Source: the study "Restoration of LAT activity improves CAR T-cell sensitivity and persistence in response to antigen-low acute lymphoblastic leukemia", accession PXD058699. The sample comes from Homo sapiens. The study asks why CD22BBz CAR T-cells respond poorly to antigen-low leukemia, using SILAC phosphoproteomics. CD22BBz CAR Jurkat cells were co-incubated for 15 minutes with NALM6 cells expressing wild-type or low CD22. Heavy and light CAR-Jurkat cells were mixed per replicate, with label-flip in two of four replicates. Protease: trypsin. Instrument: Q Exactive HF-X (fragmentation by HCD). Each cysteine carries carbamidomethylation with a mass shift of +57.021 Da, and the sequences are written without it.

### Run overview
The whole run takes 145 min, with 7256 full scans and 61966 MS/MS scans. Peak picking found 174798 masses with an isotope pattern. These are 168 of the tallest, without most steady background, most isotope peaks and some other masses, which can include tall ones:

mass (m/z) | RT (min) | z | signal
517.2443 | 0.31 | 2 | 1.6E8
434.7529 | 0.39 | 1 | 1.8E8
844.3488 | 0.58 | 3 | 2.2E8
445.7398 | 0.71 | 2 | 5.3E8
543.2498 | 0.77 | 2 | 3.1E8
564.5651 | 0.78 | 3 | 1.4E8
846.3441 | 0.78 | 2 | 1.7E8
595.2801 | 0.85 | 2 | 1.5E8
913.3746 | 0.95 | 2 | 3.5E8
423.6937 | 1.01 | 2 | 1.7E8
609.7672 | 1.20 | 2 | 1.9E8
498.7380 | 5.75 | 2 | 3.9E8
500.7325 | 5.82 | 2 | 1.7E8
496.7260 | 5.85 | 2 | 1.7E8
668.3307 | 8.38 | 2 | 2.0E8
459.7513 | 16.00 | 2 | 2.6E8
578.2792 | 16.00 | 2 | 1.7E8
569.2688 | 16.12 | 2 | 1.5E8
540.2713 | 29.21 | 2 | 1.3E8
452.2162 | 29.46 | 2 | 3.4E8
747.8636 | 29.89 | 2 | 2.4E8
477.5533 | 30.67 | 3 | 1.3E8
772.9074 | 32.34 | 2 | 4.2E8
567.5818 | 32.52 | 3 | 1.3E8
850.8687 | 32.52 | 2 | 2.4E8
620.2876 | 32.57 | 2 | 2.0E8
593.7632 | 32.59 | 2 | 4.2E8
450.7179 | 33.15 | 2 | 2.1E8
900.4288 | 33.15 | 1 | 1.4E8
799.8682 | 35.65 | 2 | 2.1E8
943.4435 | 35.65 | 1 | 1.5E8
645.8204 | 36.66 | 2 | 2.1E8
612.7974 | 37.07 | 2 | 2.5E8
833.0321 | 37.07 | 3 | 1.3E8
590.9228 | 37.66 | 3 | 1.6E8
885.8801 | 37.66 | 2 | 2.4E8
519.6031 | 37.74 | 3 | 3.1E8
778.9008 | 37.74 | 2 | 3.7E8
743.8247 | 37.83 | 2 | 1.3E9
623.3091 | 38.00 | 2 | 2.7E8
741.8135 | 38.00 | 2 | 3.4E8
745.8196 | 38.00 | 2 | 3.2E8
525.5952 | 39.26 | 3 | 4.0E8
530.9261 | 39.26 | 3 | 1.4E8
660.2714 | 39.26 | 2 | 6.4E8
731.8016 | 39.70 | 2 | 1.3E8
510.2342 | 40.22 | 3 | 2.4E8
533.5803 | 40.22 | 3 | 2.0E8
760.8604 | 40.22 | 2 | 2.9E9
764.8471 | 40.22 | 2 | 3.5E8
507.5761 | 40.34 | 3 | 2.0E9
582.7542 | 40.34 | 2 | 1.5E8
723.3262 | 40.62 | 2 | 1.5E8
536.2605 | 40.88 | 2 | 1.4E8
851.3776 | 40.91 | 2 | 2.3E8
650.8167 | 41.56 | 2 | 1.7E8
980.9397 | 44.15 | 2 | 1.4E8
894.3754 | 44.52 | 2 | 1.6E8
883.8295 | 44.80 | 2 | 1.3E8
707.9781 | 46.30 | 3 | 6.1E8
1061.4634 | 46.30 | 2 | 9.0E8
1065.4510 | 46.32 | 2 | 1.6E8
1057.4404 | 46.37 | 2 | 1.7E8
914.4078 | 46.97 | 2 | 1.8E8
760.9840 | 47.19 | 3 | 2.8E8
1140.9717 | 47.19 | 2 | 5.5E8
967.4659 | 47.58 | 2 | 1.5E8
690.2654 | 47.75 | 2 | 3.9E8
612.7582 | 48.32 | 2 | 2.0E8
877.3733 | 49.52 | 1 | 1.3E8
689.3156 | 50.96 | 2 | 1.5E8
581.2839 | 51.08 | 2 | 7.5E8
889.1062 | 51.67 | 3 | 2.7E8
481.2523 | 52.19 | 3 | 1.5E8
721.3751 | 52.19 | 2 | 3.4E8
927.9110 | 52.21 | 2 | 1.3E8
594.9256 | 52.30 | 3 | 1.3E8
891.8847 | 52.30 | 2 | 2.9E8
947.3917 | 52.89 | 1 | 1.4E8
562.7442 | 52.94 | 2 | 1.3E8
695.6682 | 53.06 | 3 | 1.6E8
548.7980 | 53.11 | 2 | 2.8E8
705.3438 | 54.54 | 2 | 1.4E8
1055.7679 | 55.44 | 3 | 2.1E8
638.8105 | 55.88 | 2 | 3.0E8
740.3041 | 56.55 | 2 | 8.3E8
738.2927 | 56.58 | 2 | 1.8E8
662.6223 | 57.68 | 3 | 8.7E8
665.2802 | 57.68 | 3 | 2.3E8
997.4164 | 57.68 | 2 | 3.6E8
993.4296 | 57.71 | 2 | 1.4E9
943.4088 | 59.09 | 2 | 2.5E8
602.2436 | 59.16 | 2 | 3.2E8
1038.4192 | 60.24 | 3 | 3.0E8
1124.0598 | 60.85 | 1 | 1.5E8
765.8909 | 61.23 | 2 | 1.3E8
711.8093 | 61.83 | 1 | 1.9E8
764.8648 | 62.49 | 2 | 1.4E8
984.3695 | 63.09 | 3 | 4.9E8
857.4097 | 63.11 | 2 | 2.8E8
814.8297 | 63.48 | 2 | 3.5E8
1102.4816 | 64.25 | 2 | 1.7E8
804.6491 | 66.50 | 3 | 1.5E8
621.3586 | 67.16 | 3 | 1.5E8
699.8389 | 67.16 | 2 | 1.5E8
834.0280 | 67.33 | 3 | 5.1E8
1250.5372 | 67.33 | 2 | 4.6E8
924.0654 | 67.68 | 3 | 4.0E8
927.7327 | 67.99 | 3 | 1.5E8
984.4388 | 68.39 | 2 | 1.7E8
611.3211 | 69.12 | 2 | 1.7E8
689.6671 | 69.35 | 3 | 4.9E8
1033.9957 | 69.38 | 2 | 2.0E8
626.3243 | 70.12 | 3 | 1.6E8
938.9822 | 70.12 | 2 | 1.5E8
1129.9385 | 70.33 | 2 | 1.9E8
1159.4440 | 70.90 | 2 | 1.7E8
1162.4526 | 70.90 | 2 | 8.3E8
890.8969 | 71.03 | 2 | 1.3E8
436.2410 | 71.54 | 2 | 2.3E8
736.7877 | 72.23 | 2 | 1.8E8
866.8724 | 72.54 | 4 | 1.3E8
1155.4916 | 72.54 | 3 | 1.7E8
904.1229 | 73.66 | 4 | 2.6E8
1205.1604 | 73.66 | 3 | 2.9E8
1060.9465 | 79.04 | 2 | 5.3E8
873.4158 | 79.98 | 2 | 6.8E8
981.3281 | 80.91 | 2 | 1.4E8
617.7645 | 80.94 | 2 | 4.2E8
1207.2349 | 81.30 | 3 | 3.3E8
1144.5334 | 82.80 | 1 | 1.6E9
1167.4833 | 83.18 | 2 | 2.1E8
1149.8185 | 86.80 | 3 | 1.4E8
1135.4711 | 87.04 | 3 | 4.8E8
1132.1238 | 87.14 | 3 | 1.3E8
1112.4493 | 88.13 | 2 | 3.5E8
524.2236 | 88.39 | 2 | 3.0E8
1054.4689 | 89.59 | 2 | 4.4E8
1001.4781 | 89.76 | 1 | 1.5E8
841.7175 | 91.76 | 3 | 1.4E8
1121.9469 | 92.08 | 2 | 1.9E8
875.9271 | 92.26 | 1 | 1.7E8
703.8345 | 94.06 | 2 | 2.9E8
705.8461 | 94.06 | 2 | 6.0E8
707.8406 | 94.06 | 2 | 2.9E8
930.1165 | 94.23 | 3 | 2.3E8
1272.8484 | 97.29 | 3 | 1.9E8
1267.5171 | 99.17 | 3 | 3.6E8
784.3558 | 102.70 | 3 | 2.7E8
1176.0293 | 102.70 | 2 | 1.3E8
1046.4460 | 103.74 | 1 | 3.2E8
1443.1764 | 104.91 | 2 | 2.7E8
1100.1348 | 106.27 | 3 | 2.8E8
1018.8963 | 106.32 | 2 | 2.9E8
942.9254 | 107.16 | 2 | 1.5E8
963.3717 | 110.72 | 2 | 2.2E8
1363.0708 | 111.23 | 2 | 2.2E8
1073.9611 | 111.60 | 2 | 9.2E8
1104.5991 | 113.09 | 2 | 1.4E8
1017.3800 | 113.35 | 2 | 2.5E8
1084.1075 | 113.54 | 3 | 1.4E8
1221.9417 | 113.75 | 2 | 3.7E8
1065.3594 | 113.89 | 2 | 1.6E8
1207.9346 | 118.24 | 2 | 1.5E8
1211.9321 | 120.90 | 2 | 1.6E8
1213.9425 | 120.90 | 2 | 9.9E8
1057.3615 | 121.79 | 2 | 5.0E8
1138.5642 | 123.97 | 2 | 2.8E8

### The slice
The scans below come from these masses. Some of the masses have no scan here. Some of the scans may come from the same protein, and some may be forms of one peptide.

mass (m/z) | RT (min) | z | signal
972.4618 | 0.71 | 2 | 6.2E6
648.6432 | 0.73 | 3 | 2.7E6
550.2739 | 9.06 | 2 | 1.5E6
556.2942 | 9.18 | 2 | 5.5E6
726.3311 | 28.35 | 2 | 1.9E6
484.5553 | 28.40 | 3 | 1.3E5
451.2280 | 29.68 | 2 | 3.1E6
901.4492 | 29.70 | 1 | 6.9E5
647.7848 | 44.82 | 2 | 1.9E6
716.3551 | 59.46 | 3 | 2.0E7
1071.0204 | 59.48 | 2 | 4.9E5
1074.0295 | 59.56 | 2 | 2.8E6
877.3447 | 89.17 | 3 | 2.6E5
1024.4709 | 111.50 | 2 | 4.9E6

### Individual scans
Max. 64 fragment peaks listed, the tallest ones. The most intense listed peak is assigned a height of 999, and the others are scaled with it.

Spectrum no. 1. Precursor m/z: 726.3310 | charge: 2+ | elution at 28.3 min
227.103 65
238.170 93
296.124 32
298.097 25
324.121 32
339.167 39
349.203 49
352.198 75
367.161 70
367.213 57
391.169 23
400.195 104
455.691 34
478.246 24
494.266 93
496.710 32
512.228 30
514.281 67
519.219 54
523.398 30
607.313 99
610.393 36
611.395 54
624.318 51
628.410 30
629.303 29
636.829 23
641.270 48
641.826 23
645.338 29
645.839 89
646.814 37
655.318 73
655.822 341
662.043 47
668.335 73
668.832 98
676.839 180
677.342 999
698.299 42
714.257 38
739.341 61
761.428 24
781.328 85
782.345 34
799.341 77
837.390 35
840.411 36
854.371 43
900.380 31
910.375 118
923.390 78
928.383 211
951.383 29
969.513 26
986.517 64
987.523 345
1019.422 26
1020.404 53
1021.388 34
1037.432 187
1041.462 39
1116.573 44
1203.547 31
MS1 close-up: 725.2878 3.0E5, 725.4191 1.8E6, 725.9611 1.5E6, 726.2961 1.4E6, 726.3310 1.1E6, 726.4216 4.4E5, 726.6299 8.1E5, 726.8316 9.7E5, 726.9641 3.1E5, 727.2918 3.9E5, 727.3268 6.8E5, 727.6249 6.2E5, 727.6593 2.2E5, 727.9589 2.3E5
Best match: AS(+79.97)PEPEK(+4.03)DFSEK(+4.03)
Assignment confidence: very high
Matched peaks: prec-H3PO4++ (677.342); y8+ (987.523); y10++ (607.313); y8++ (494.266); b4-H3PO4+ (367.161); y4+ (514.281); y3+ (367.213); y3-H2O+ (349.203); y9+ (1116.573); b8-H3PO4+ (840.411); b11-H3PO4+ (1203.547); y5+ (629.303); y8-H2O+ (969.513); y6+ (761.428); y11-H3PO4++ (641.826)

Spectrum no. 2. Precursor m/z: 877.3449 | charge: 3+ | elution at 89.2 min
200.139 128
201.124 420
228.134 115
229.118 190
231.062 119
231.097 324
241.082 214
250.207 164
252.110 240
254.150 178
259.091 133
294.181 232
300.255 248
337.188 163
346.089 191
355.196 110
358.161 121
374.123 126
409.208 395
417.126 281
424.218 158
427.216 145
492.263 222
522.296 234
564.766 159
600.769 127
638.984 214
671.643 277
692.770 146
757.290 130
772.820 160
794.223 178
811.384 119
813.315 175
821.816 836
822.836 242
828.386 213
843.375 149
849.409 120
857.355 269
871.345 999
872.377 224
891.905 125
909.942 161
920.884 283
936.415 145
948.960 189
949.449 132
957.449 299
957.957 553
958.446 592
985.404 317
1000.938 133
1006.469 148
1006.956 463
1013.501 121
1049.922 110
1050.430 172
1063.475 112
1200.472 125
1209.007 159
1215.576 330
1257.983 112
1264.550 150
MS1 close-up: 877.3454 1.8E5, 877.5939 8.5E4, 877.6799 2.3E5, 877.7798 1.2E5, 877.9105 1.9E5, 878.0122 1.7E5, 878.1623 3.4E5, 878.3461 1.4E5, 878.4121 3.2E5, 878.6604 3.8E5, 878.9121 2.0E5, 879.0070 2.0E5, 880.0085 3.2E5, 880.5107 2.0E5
Best match: HNS(+79.97)MEDAR(+6.02)ELDEEVVEEADDDP
Assignment confidence: very high
Matched peaks: b14++ (871.345); b13++ (821.816); y2+ (231.097); b16++ (985.404); b15++ (920.884); ADDD internal (417.126); b2+ (252.110); DDD internal (346.089); b6+ (794.223); b17++ M+1 (1050.430); b13-H3PO4++ (772.820); b21-H3PO4++ (1209.007); b11++ (692.770); b16-H3PO4++ (936.415); b17-H3PO4++ (1000.938); b12++ (757.290); DEE internal (374.123); b20++ (1200.472); ELD internal (358.161); b21++ (1257.983); b17++ (1049.922)

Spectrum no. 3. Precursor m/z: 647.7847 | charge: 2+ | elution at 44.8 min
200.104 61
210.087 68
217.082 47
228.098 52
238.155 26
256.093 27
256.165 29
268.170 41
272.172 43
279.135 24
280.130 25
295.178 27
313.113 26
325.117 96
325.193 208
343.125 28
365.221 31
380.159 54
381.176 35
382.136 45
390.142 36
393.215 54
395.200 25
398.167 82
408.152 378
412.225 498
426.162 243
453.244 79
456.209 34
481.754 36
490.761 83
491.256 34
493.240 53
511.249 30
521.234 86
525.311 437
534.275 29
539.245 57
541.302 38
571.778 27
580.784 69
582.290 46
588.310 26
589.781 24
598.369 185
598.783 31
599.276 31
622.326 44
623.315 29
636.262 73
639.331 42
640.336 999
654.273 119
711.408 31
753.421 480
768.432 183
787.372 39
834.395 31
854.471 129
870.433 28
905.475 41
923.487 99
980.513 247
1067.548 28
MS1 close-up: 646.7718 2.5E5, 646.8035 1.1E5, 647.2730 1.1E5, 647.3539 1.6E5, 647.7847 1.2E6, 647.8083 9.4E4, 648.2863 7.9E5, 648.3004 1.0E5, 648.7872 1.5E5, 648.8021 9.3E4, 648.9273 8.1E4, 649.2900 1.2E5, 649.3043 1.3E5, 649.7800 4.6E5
Best match: ESGS(+79.97)TLDLSGSR(+6.02)
Assignment confidence: very high
Matched peaks: y6+ (640.336); y4+ (412.225); y7+ (753.421); y5+ (525.311); y10-H3PO4+ (980.513); y3+ (325.193); y8+ (854.471); y9-H3PO4+ (923.487); y10-H3PO4++ (490.761); b2+ (217.082); S(+79.97)TL internal (382.136); y6-H2O+ (622.326); y2+ (268.170); y11-H3PO4++ (534.275); y6-NH3+ (623.315); b4-H3PO4+ (343.125); y11-H3PO4+ (1067.548); b3-H2O+ (256.093); y4-NH3+ (395.200)

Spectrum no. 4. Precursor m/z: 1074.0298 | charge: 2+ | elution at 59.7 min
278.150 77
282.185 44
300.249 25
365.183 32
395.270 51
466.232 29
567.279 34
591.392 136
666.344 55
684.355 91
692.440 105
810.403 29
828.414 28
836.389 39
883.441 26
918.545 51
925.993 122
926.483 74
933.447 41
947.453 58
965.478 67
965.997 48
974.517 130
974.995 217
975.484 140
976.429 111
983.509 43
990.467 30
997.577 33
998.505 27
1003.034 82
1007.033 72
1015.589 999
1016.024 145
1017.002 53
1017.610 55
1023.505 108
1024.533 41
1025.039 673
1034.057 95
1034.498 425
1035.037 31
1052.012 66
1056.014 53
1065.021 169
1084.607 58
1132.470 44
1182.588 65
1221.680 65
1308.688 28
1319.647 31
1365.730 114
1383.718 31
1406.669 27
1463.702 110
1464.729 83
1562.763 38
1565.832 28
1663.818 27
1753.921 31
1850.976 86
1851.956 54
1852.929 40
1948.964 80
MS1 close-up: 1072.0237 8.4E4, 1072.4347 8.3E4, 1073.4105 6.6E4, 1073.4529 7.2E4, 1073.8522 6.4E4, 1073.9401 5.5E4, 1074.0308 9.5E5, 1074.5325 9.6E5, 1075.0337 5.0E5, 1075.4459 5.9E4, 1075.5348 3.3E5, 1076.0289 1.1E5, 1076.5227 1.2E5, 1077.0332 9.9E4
Best match: TPPSTTVGSHS(+79.97)PPETPVLTR(+6.02)
Assignment confidence: very high
Matched peaks: y9+ (1015.589); prec-H3PO4++ (1025.039); b11-H3PO4+ (1034.498); y18++ (974.995); prec-H2O++ (1065.021); y5+ (591.392); y19-H3PO4++ (974.517); y18-H3PO4++ (925.993); y13-H3PO4+ (1365.730); y13+ (1463.702); y19++ (1023.505); y6+ (692.440); b7+ (684.355); y18-H3PO4+ (1850.976); y18+ (1948.964); b3-H2O+ (278.150); b10+ (965.478); y10+ (1182.588); y11-H3PO4+ (1221.680); y10-H3PO4+ (1084.607); b10-H2O+ (947.453); b7-H2O+ (666.344); y8+ (918.545); y3+ (395.270); b11+ (1132.470); y2+ (282.185); b18++ (933.447); y14+ (1562.763); b6-H2O+ (567.279); y9-H2O+ (997.577); b4-H2O+ (365.183); y17-H3PO4+ (1753.921); y11+ (1319.647); b5-H2O+ (466.232); b9-H2O+ (810.403); b9+ (828.414); y12-H3PO4+ (1308.688); y15-H3PO4+ (1565.832); y15+ (1663.818); y12+ (1406.669)

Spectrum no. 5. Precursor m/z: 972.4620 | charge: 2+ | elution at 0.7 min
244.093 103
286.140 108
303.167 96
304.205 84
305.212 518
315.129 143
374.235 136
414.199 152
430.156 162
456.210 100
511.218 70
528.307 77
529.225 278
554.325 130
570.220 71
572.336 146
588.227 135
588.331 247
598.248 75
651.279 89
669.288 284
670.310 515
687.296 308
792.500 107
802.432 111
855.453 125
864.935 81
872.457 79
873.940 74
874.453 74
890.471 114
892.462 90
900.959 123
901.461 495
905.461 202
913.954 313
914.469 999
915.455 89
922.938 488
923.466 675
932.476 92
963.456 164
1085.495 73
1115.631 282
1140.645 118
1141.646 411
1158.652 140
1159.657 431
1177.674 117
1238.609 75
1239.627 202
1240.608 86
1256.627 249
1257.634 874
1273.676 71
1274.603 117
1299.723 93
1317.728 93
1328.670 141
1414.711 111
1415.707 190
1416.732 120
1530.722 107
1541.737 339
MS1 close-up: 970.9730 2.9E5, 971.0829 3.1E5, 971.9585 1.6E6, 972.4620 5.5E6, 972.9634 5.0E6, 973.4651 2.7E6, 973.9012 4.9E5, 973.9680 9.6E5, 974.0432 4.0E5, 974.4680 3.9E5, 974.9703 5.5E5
Best match: VGEQDSAPTQEK(+4.03)PTS(+79.97)PGK(+4.03)
Assignment confidence: very high
Matched peaks: y11+ (1257.634); y3+ (305.212); y6+ (670.310); y17++ (922.938); y11-H3PO4+ (1159.657); b15-H3PO4+ (1541.737); b7+ (687.296); b7-H2O+ (669.288); b5+ (529.225); PTQEK(+4.03) internal (588.331); y11-H2O+ (1239.627); y13+ (1415.707); prec-H2O++ (963.456); GEQD internal (430.156); b4+ (414.199); y6-H3PO4+ (572.336); GEQ internal (315.129); y12+ (1328.670); y4-H3PO4+ (374.235); y7+ (802.432); b3+ (286.140); y14+ (1530.722); QD internal (244.093); PTQE internal (456.210); y13-H3PO4+ (1317.728); y11-NH3+ (1240.608); b6-H2O+ (598.248); y17-H3PO4++ (873.940); b5-H2O+ (511.218)

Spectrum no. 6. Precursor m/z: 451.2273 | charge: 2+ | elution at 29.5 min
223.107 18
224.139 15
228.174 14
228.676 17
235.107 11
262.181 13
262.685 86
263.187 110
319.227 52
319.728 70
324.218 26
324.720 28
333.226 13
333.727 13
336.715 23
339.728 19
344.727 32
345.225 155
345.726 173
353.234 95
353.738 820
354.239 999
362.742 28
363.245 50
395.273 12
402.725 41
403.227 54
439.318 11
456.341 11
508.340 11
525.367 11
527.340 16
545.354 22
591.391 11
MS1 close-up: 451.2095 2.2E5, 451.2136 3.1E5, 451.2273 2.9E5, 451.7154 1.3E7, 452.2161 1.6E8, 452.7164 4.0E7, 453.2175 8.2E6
Best match: no peptide assigned

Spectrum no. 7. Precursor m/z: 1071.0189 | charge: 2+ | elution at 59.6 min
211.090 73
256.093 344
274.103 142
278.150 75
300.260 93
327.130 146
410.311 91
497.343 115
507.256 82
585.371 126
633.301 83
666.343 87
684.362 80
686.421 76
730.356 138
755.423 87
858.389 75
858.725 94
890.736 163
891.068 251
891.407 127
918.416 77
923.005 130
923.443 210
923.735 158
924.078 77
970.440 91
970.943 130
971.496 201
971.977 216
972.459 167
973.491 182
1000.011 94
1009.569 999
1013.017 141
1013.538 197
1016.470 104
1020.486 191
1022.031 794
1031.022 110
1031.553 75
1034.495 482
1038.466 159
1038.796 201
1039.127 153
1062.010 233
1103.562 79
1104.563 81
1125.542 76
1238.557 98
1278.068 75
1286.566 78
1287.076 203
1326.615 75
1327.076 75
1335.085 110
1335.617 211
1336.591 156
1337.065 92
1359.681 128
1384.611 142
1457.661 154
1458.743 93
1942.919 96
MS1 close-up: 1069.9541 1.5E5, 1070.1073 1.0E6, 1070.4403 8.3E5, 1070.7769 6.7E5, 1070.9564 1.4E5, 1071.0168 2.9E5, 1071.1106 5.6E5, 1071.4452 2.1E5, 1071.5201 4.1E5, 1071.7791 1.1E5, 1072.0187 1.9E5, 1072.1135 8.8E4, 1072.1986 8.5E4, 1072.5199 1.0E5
Compared with scan 4, the neutral mass is about 6.02 Da lighter. Shared peaks include scan 4's b7+. Shifted by that mass: that scan's y5+ to 585.371, y6+ to 686.421, y9+ to 1009.569, y13+ to 1457.661, y18+ to 1942.919.
Best match: TPPSTTVGSHS(+79.97)PPETPVLTR
Assignment confidence: high
Lower-ranked matches: TPPSTTVGS(+79.97)HSPPETPVLTR (very low)
The doubt is over which residue is modified.
Matched peaks, assuming the first: y9+ (1009.569); prec-H3PO4++ (1022.031); b11-H3PO4+ (1034.495); prec-H2O++ (1062.010); y18++ (971.977); y17++ (923.443); y19-H3PO4++ (971.496); y19++ (1020.486); y13+ (1457.661); y13-H3PO4+ (1359.681); y5+ (585.371); y18+ (1942.919); y14-H3PO4+ (1458.743); b7-H2O+ (666.343); b7+ (684.362); y6+ (686.421); b3-H2O+ (278.150)

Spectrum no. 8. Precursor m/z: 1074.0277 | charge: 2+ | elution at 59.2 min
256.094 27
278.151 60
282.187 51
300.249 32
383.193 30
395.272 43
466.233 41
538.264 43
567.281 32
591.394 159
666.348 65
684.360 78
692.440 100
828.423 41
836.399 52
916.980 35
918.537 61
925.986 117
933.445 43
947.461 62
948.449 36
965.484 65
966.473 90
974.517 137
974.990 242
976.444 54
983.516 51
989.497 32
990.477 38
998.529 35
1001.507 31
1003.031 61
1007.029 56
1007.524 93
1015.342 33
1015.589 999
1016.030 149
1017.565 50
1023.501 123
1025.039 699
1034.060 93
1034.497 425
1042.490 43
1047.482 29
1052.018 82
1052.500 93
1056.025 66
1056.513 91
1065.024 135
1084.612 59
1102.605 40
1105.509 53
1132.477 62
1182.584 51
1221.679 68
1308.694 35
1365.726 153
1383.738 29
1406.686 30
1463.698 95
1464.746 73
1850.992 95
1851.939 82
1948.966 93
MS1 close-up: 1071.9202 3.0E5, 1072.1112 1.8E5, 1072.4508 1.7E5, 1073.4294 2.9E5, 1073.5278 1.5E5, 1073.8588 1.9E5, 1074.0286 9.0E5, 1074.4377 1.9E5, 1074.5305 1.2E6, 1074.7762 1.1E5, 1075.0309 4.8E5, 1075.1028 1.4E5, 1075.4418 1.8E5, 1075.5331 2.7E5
Same precursor as scan 4 and at about the same time. The peaks in common include scan 4's y8+, y9+, y10+, y12+, y13+, y18+, y18++ and y19++.
Best match: TPPSTTVGSHS(+79.97)PPETPVLTR(+6.02)
Assignment confidence: very high
Matched peaks: y9+ (1015.589); prec-H3PO4++ (1025.039); b11-H3PO4+ (1034.497); y18++ (974.990); y5+ (591.394); y13-H3PO4+ (1365.726); y19-H3PO4++ (974.517); prec-H2O++ (1065.024); y19++ (1023.501); y18-H3PO4++ (925.986); y6+ (692.440); y18-H3PO4+ (1850.992); y13+ (1463.698); y18+ (1948.966); y18-NH3++ (966.473); b7+ (684.360); y11-H3PO4+ (1221.679); b10+ (965.484); b7-H2O+ (666.348); b11+ (1132.477); b10-H2O+ (947.461); y8+ (918.537); b3-H2O+ (278.151); y10-H3PO4+ (1084.612); y10+ (1182.584); y2+ (282.187); y3+ (395.272); b18++ (933.445); b5-H2O+ (466.233); b9+ (828.423); y12-H3PO4+ (1308.694); b6-H2O+ (567.281); y12+ (1406.686); b4+ (383.193)

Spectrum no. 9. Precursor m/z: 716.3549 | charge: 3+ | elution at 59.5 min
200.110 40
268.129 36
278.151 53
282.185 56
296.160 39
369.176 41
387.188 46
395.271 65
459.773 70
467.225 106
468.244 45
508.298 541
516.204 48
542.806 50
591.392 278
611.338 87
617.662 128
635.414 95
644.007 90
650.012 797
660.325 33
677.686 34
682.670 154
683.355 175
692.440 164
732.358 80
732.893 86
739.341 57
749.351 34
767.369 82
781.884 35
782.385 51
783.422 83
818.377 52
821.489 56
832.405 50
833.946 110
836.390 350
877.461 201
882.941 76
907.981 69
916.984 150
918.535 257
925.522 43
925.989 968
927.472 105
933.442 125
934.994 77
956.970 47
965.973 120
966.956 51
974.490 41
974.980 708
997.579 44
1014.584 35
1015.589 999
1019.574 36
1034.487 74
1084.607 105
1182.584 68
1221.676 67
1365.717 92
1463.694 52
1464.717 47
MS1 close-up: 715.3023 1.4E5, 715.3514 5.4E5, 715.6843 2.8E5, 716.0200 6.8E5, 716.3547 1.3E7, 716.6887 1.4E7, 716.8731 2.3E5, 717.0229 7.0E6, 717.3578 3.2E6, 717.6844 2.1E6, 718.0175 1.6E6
The same neutral mass as scan 8, at another charge and at about the same time. The peaks in common include scan 8's y3+, y5+, y6+, y8+, y9+, y10+, y13+ and y18++.
Best match: TPPSTTVGSHS(+79.97)PPETPVLTR(+6.02)
Assignment confidence: very high
Matched peaks: y9+ (1015.589); y18-H3PO4++ (925.989); y18++ (974.980); y9++ (508.298); y5+ (591.392); y8+ (918.535); y17-H3PO4++ (877.461); y13-H3PO4++ (683.355); y6+ (692.440); y19+++ (682.670); b18++ (933.442); y18-H2O++ (965.973); y16-H3PO4++ (833.946); y10-H3PO4+ (1084.607); y13-H3PO4+ (1365.717); y11-H3PO4++ (611.338); y14-H3PO4++ (732.893); y15-H3PO4++ (783.422); y13++ (732.358); y16++ (882.941); b11-H3PO4+ (1034.487); y8++ (459.773); y10+ (1182.584); y11-H3PO4+ (1221.676); y3+ (395.271); y7+ (821.489); y2+ (282.185); b3-H2O+ (278.151); y13+ (1463.694); y14++ M+1 (782.385); y15++ (832.405); y10-H3PO4++ (542.806); PSTT internal (387.188); y9-H2O+ (997.579); b3+ (296.160); y14++ (781.884); y11++ (660.325)

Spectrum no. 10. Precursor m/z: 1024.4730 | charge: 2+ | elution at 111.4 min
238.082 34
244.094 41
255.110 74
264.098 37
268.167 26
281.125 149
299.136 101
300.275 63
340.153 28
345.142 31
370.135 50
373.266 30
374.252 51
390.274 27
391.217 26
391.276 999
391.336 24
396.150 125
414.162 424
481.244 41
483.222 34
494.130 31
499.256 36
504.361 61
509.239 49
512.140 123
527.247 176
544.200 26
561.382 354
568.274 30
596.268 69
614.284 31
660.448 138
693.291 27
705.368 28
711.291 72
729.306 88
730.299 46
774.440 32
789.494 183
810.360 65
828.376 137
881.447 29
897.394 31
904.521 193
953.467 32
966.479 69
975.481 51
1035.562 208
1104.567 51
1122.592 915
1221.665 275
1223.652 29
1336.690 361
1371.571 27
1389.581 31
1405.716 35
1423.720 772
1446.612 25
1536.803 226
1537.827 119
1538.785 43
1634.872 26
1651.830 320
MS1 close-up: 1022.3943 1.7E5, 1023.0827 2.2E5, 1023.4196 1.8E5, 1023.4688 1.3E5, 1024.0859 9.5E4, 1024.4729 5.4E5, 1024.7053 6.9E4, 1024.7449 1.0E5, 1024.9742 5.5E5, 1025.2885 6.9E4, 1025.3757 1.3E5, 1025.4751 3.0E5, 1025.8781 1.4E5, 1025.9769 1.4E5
Best match: S(+79.97)TQDLSDVSMDEVGIPLR(+6.02)
Assignment confidence: low
Lower-ranked matches: ST(+79.97)QDLSDVSMDEVGIPLR(+6.02) (low)
The doubt is over which residue is modified.
Matched peaks, assuming the first: y3+ (391.276); y10+ (1122.592); y13+ (1423.720); b4-H3PO4+ (414.162); y12+ (1336.690); y5+ (561.382); y15+ (1651.830); y11+ (1221.665); y14+ (1536.803); y9+ (1035.562); y8+ (904.521); y7+ (789.494); b5-H3PO4+ (527.247); y6+ (660.448); b8-H3PO4+ (828.376); b4+ (512.140); b3-H3PO4+ (299.136); b7-H3PO4+ (729.306); y4+ (504.361); prec-H3PO4++ (975.481); y3-NH3+ (374.252); QD internal (244.094); y13-H2O+ (1405.716); b4-H2O+ (494.130); TQD internal (345.142); b6-H3PO4+ (614.284); b13-H3PO4+ (1389.581); y3-H2O+ (373.266); y16-H2O++ (881.447); GIP internal (268.167); b14-H3PO4+ (1446.612)

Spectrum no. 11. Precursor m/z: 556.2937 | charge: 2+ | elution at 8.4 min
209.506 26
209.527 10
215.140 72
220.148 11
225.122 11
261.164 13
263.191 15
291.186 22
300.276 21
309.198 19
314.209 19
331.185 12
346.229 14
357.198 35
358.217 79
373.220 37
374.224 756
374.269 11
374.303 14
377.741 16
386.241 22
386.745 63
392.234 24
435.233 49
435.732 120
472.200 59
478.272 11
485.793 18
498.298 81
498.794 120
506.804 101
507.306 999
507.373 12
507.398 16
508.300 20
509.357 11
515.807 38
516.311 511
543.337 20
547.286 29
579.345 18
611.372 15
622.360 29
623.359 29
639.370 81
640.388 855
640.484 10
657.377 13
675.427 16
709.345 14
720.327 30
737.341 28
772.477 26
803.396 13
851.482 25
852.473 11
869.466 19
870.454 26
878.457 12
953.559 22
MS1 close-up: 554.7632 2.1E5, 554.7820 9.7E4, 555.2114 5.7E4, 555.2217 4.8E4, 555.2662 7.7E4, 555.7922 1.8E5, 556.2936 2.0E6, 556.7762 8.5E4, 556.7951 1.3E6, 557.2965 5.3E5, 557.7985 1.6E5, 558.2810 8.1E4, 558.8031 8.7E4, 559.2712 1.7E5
Best match: R(+6.02)GAT(+79.97)PPAPPR(+6.02)
Assignment confidence: very high
Matched peaks: prec-H3PO4++ (507.306); y6+ (640.388); b4-H3PO4+ (374.224); b7-H3PO4+ (639.370); y3-NH3+ (358.217); b4+ (472.200); b7-NH3+ (720.327); y6-NH3+ (623.359); prec-H2O++ (547.286); b7+ (737.341); y9-H3PO4+ (851.482); b3+ (291.186); y5+ (543.337); a3+ (263.191); a7+ (709.345); y7-H2O+ (803.396); y2-NH3+ (261.164); b2+ (220.148)

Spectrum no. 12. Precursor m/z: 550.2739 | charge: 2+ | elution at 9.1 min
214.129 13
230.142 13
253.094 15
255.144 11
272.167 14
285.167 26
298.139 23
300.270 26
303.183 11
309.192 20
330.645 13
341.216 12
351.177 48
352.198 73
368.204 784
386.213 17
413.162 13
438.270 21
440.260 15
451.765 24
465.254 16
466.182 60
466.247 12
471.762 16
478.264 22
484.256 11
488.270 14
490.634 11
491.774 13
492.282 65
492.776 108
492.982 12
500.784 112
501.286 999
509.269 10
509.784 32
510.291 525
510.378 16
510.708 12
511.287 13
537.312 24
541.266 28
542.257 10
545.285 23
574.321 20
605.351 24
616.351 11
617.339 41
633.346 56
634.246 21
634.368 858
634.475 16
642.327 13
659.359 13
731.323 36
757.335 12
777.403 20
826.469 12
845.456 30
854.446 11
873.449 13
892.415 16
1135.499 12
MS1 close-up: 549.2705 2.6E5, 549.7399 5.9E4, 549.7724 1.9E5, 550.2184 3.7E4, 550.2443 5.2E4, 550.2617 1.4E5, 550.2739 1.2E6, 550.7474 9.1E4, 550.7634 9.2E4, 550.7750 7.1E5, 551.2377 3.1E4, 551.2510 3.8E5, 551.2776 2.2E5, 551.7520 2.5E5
Best match: RGAT(+79.97)PPAPPR
Assignment confidence: very high
Matched peaks: prec-H3PO4++ (501.286); y6+ (634.368); b4-H3PO4+ (368.204); y3-NH3+ (352.198); b4+ (466.182); b7-H3PO4+ (633.346); y6-NH3+ (617.339); b7+ (731.323); y9-H3PO4+ (845.456); prec-H2O++ (541.266); b3+ (285.167); y5+ (537.312); b5-H3PO4+ (465.254); y4+ (440.260); y2+ (272.167); b6++ (330.645); b2+ (214.129); y2-NH3+ (255.144)

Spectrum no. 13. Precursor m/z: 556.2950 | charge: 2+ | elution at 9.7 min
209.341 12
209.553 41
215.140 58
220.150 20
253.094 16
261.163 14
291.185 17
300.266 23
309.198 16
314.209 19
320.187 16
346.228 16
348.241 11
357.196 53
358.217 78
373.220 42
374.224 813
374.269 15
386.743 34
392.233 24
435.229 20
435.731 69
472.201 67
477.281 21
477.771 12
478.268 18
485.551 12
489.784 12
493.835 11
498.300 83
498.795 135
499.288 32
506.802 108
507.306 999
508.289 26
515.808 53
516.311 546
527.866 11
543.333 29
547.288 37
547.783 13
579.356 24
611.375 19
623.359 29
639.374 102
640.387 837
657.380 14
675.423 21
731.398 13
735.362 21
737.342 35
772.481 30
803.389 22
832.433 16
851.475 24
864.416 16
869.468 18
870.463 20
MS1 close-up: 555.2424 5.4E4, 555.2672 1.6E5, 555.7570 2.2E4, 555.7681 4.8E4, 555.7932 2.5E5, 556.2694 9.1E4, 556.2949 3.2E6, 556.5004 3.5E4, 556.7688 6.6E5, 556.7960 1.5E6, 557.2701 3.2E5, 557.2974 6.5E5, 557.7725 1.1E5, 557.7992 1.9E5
Same precursor as scan 11. The peaks in common include scan 11's b2+, b3+, b4+, b7+, y5+ and y6+.
Best match: R(+6.02)GAT(+79.97)PPAPPR(+6.02)
Assignment confidence: very high
Matched peaks: prec-H3PO4++ (507.306); y6+ (640.387); b4-H3PO4+ (374.224); y3-NH3+ (358.217); b4+ (472.201); prec-H2O++ (547.288); b7+ (737.342); y5+ (543.333); y6-NH3+ (623.359); y9-H3PO4+ (851.475); y7-H2O+ (803.389); b2+ (220.150); b3+ (291.185); b7-H3PO4++ (320.187); y2-NH3+ (261.163); prec-NH3++ (547.783)

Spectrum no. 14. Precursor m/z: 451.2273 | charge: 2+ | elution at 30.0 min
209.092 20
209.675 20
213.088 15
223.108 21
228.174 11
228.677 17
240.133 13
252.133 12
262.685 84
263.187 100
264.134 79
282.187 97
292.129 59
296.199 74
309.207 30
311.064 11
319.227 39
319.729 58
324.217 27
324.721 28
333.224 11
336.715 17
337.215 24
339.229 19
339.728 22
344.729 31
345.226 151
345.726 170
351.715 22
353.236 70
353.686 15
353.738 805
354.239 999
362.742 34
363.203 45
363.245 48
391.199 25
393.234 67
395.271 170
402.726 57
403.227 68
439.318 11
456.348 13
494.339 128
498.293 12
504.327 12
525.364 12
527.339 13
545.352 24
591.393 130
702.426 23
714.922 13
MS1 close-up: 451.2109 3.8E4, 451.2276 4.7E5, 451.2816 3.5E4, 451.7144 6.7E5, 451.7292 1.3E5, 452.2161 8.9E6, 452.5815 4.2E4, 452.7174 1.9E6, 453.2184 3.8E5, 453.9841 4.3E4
Relative to scan 8, the neutral mass is about 1245.60 Da lighter. Recurring here: scan 8's y2+, y3+ and y5+.
Best match: ET(+79.97)PVLTR(+6.02)
Assignment confidence: very high
Matched peaks: y3+ (395.271); y5+ (591.393); y4+ (494.339); y2+ (282.187); y5++ (296.199); b2-H3PO4+ (213.088); b2+ (311.064)

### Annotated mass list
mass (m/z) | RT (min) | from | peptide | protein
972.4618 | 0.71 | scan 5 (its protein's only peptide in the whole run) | VGEQDSAPTQEK(+4.03)PTS(+79.97)PGK(+4.03) | SORBS1 (rests on one peptide)
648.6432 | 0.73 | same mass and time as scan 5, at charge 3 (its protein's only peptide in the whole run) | VGEQDSAPTQEK(+4.03)PTS(+79.97)PGK(+4.03) | SORBS1 (rests on one peptide)
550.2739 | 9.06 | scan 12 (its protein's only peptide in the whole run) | RGAT(+79.97)PPAPPR | SAMD1 (rests on one peptide)
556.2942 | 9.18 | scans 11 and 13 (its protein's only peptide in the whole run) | R(+6.02)GAT(+79.97)PPAPPR(+6.02) | SAMD1 (rests on one peptide)
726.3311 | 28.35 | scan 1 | AS(+79.97)PEPEK(+4.03)DFSEK(+4.03) | ZMYND8
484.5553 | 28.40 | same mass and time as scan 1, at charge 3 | AS(+79.97)PEPEK(+4.03)DFSEK(+4.03) | ZMYND8
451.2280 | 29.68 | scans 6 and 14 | ET(+79.97)PVLTR(+6.02) | ZMYND8 (or a close relative)
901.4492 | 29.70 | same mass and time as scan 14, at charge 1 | ET(+79.97)PVLTR(+6.02) | ZMYND8 (or a close relative)
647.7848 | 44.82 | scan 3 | ESGS(+79.97)TLDLSGSR(+6.02) | ZMYND8
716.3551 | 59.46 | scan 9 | TPPSTTVGSHS(+79.97)PPETPVLTR(+6.02) | ZMYND8
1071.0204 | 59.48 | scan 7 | TPPSTTVGSHS(+79.97)PPETPVLTR (site uncertain) | ZMYND8
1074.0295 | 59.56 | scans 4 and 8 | TPPSTTVGSHS(+79.97)PPETPVLTR(+6.02) | ZMYND8
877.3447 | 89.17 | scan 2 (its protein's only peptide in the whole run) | HNS(+79.97)MEDAR(+6.02)ELDEEVVEEADDDP | IFT140 (rests on one peptide)
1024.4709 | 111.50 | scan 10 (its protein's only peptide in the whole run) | S(+79.97)TQDLSDVSMDEVGIPLR(+6.02) (site uncertain) | SORBS1 (rests on one peptide)

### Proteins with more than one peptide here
- Scans 1, 3, 4, 7, 8, 9 and 14: 4 peptides of MYND-type zinc finger-containing chromatin reader ZMYND8 (ZMYND8, Q9ULU4). These scans cover residues 667-678, 746-765 and 1116-1127 of its 1186 residues. 1 of the peptides could also come from a close relative.
- Scans 5 and 10: 2 peptides of Sorbin and SH3 domain-containing protein 1 (SORBS1, Q9BX66). These scans cover residues 336-353 and 369-386 of its 1292 residues.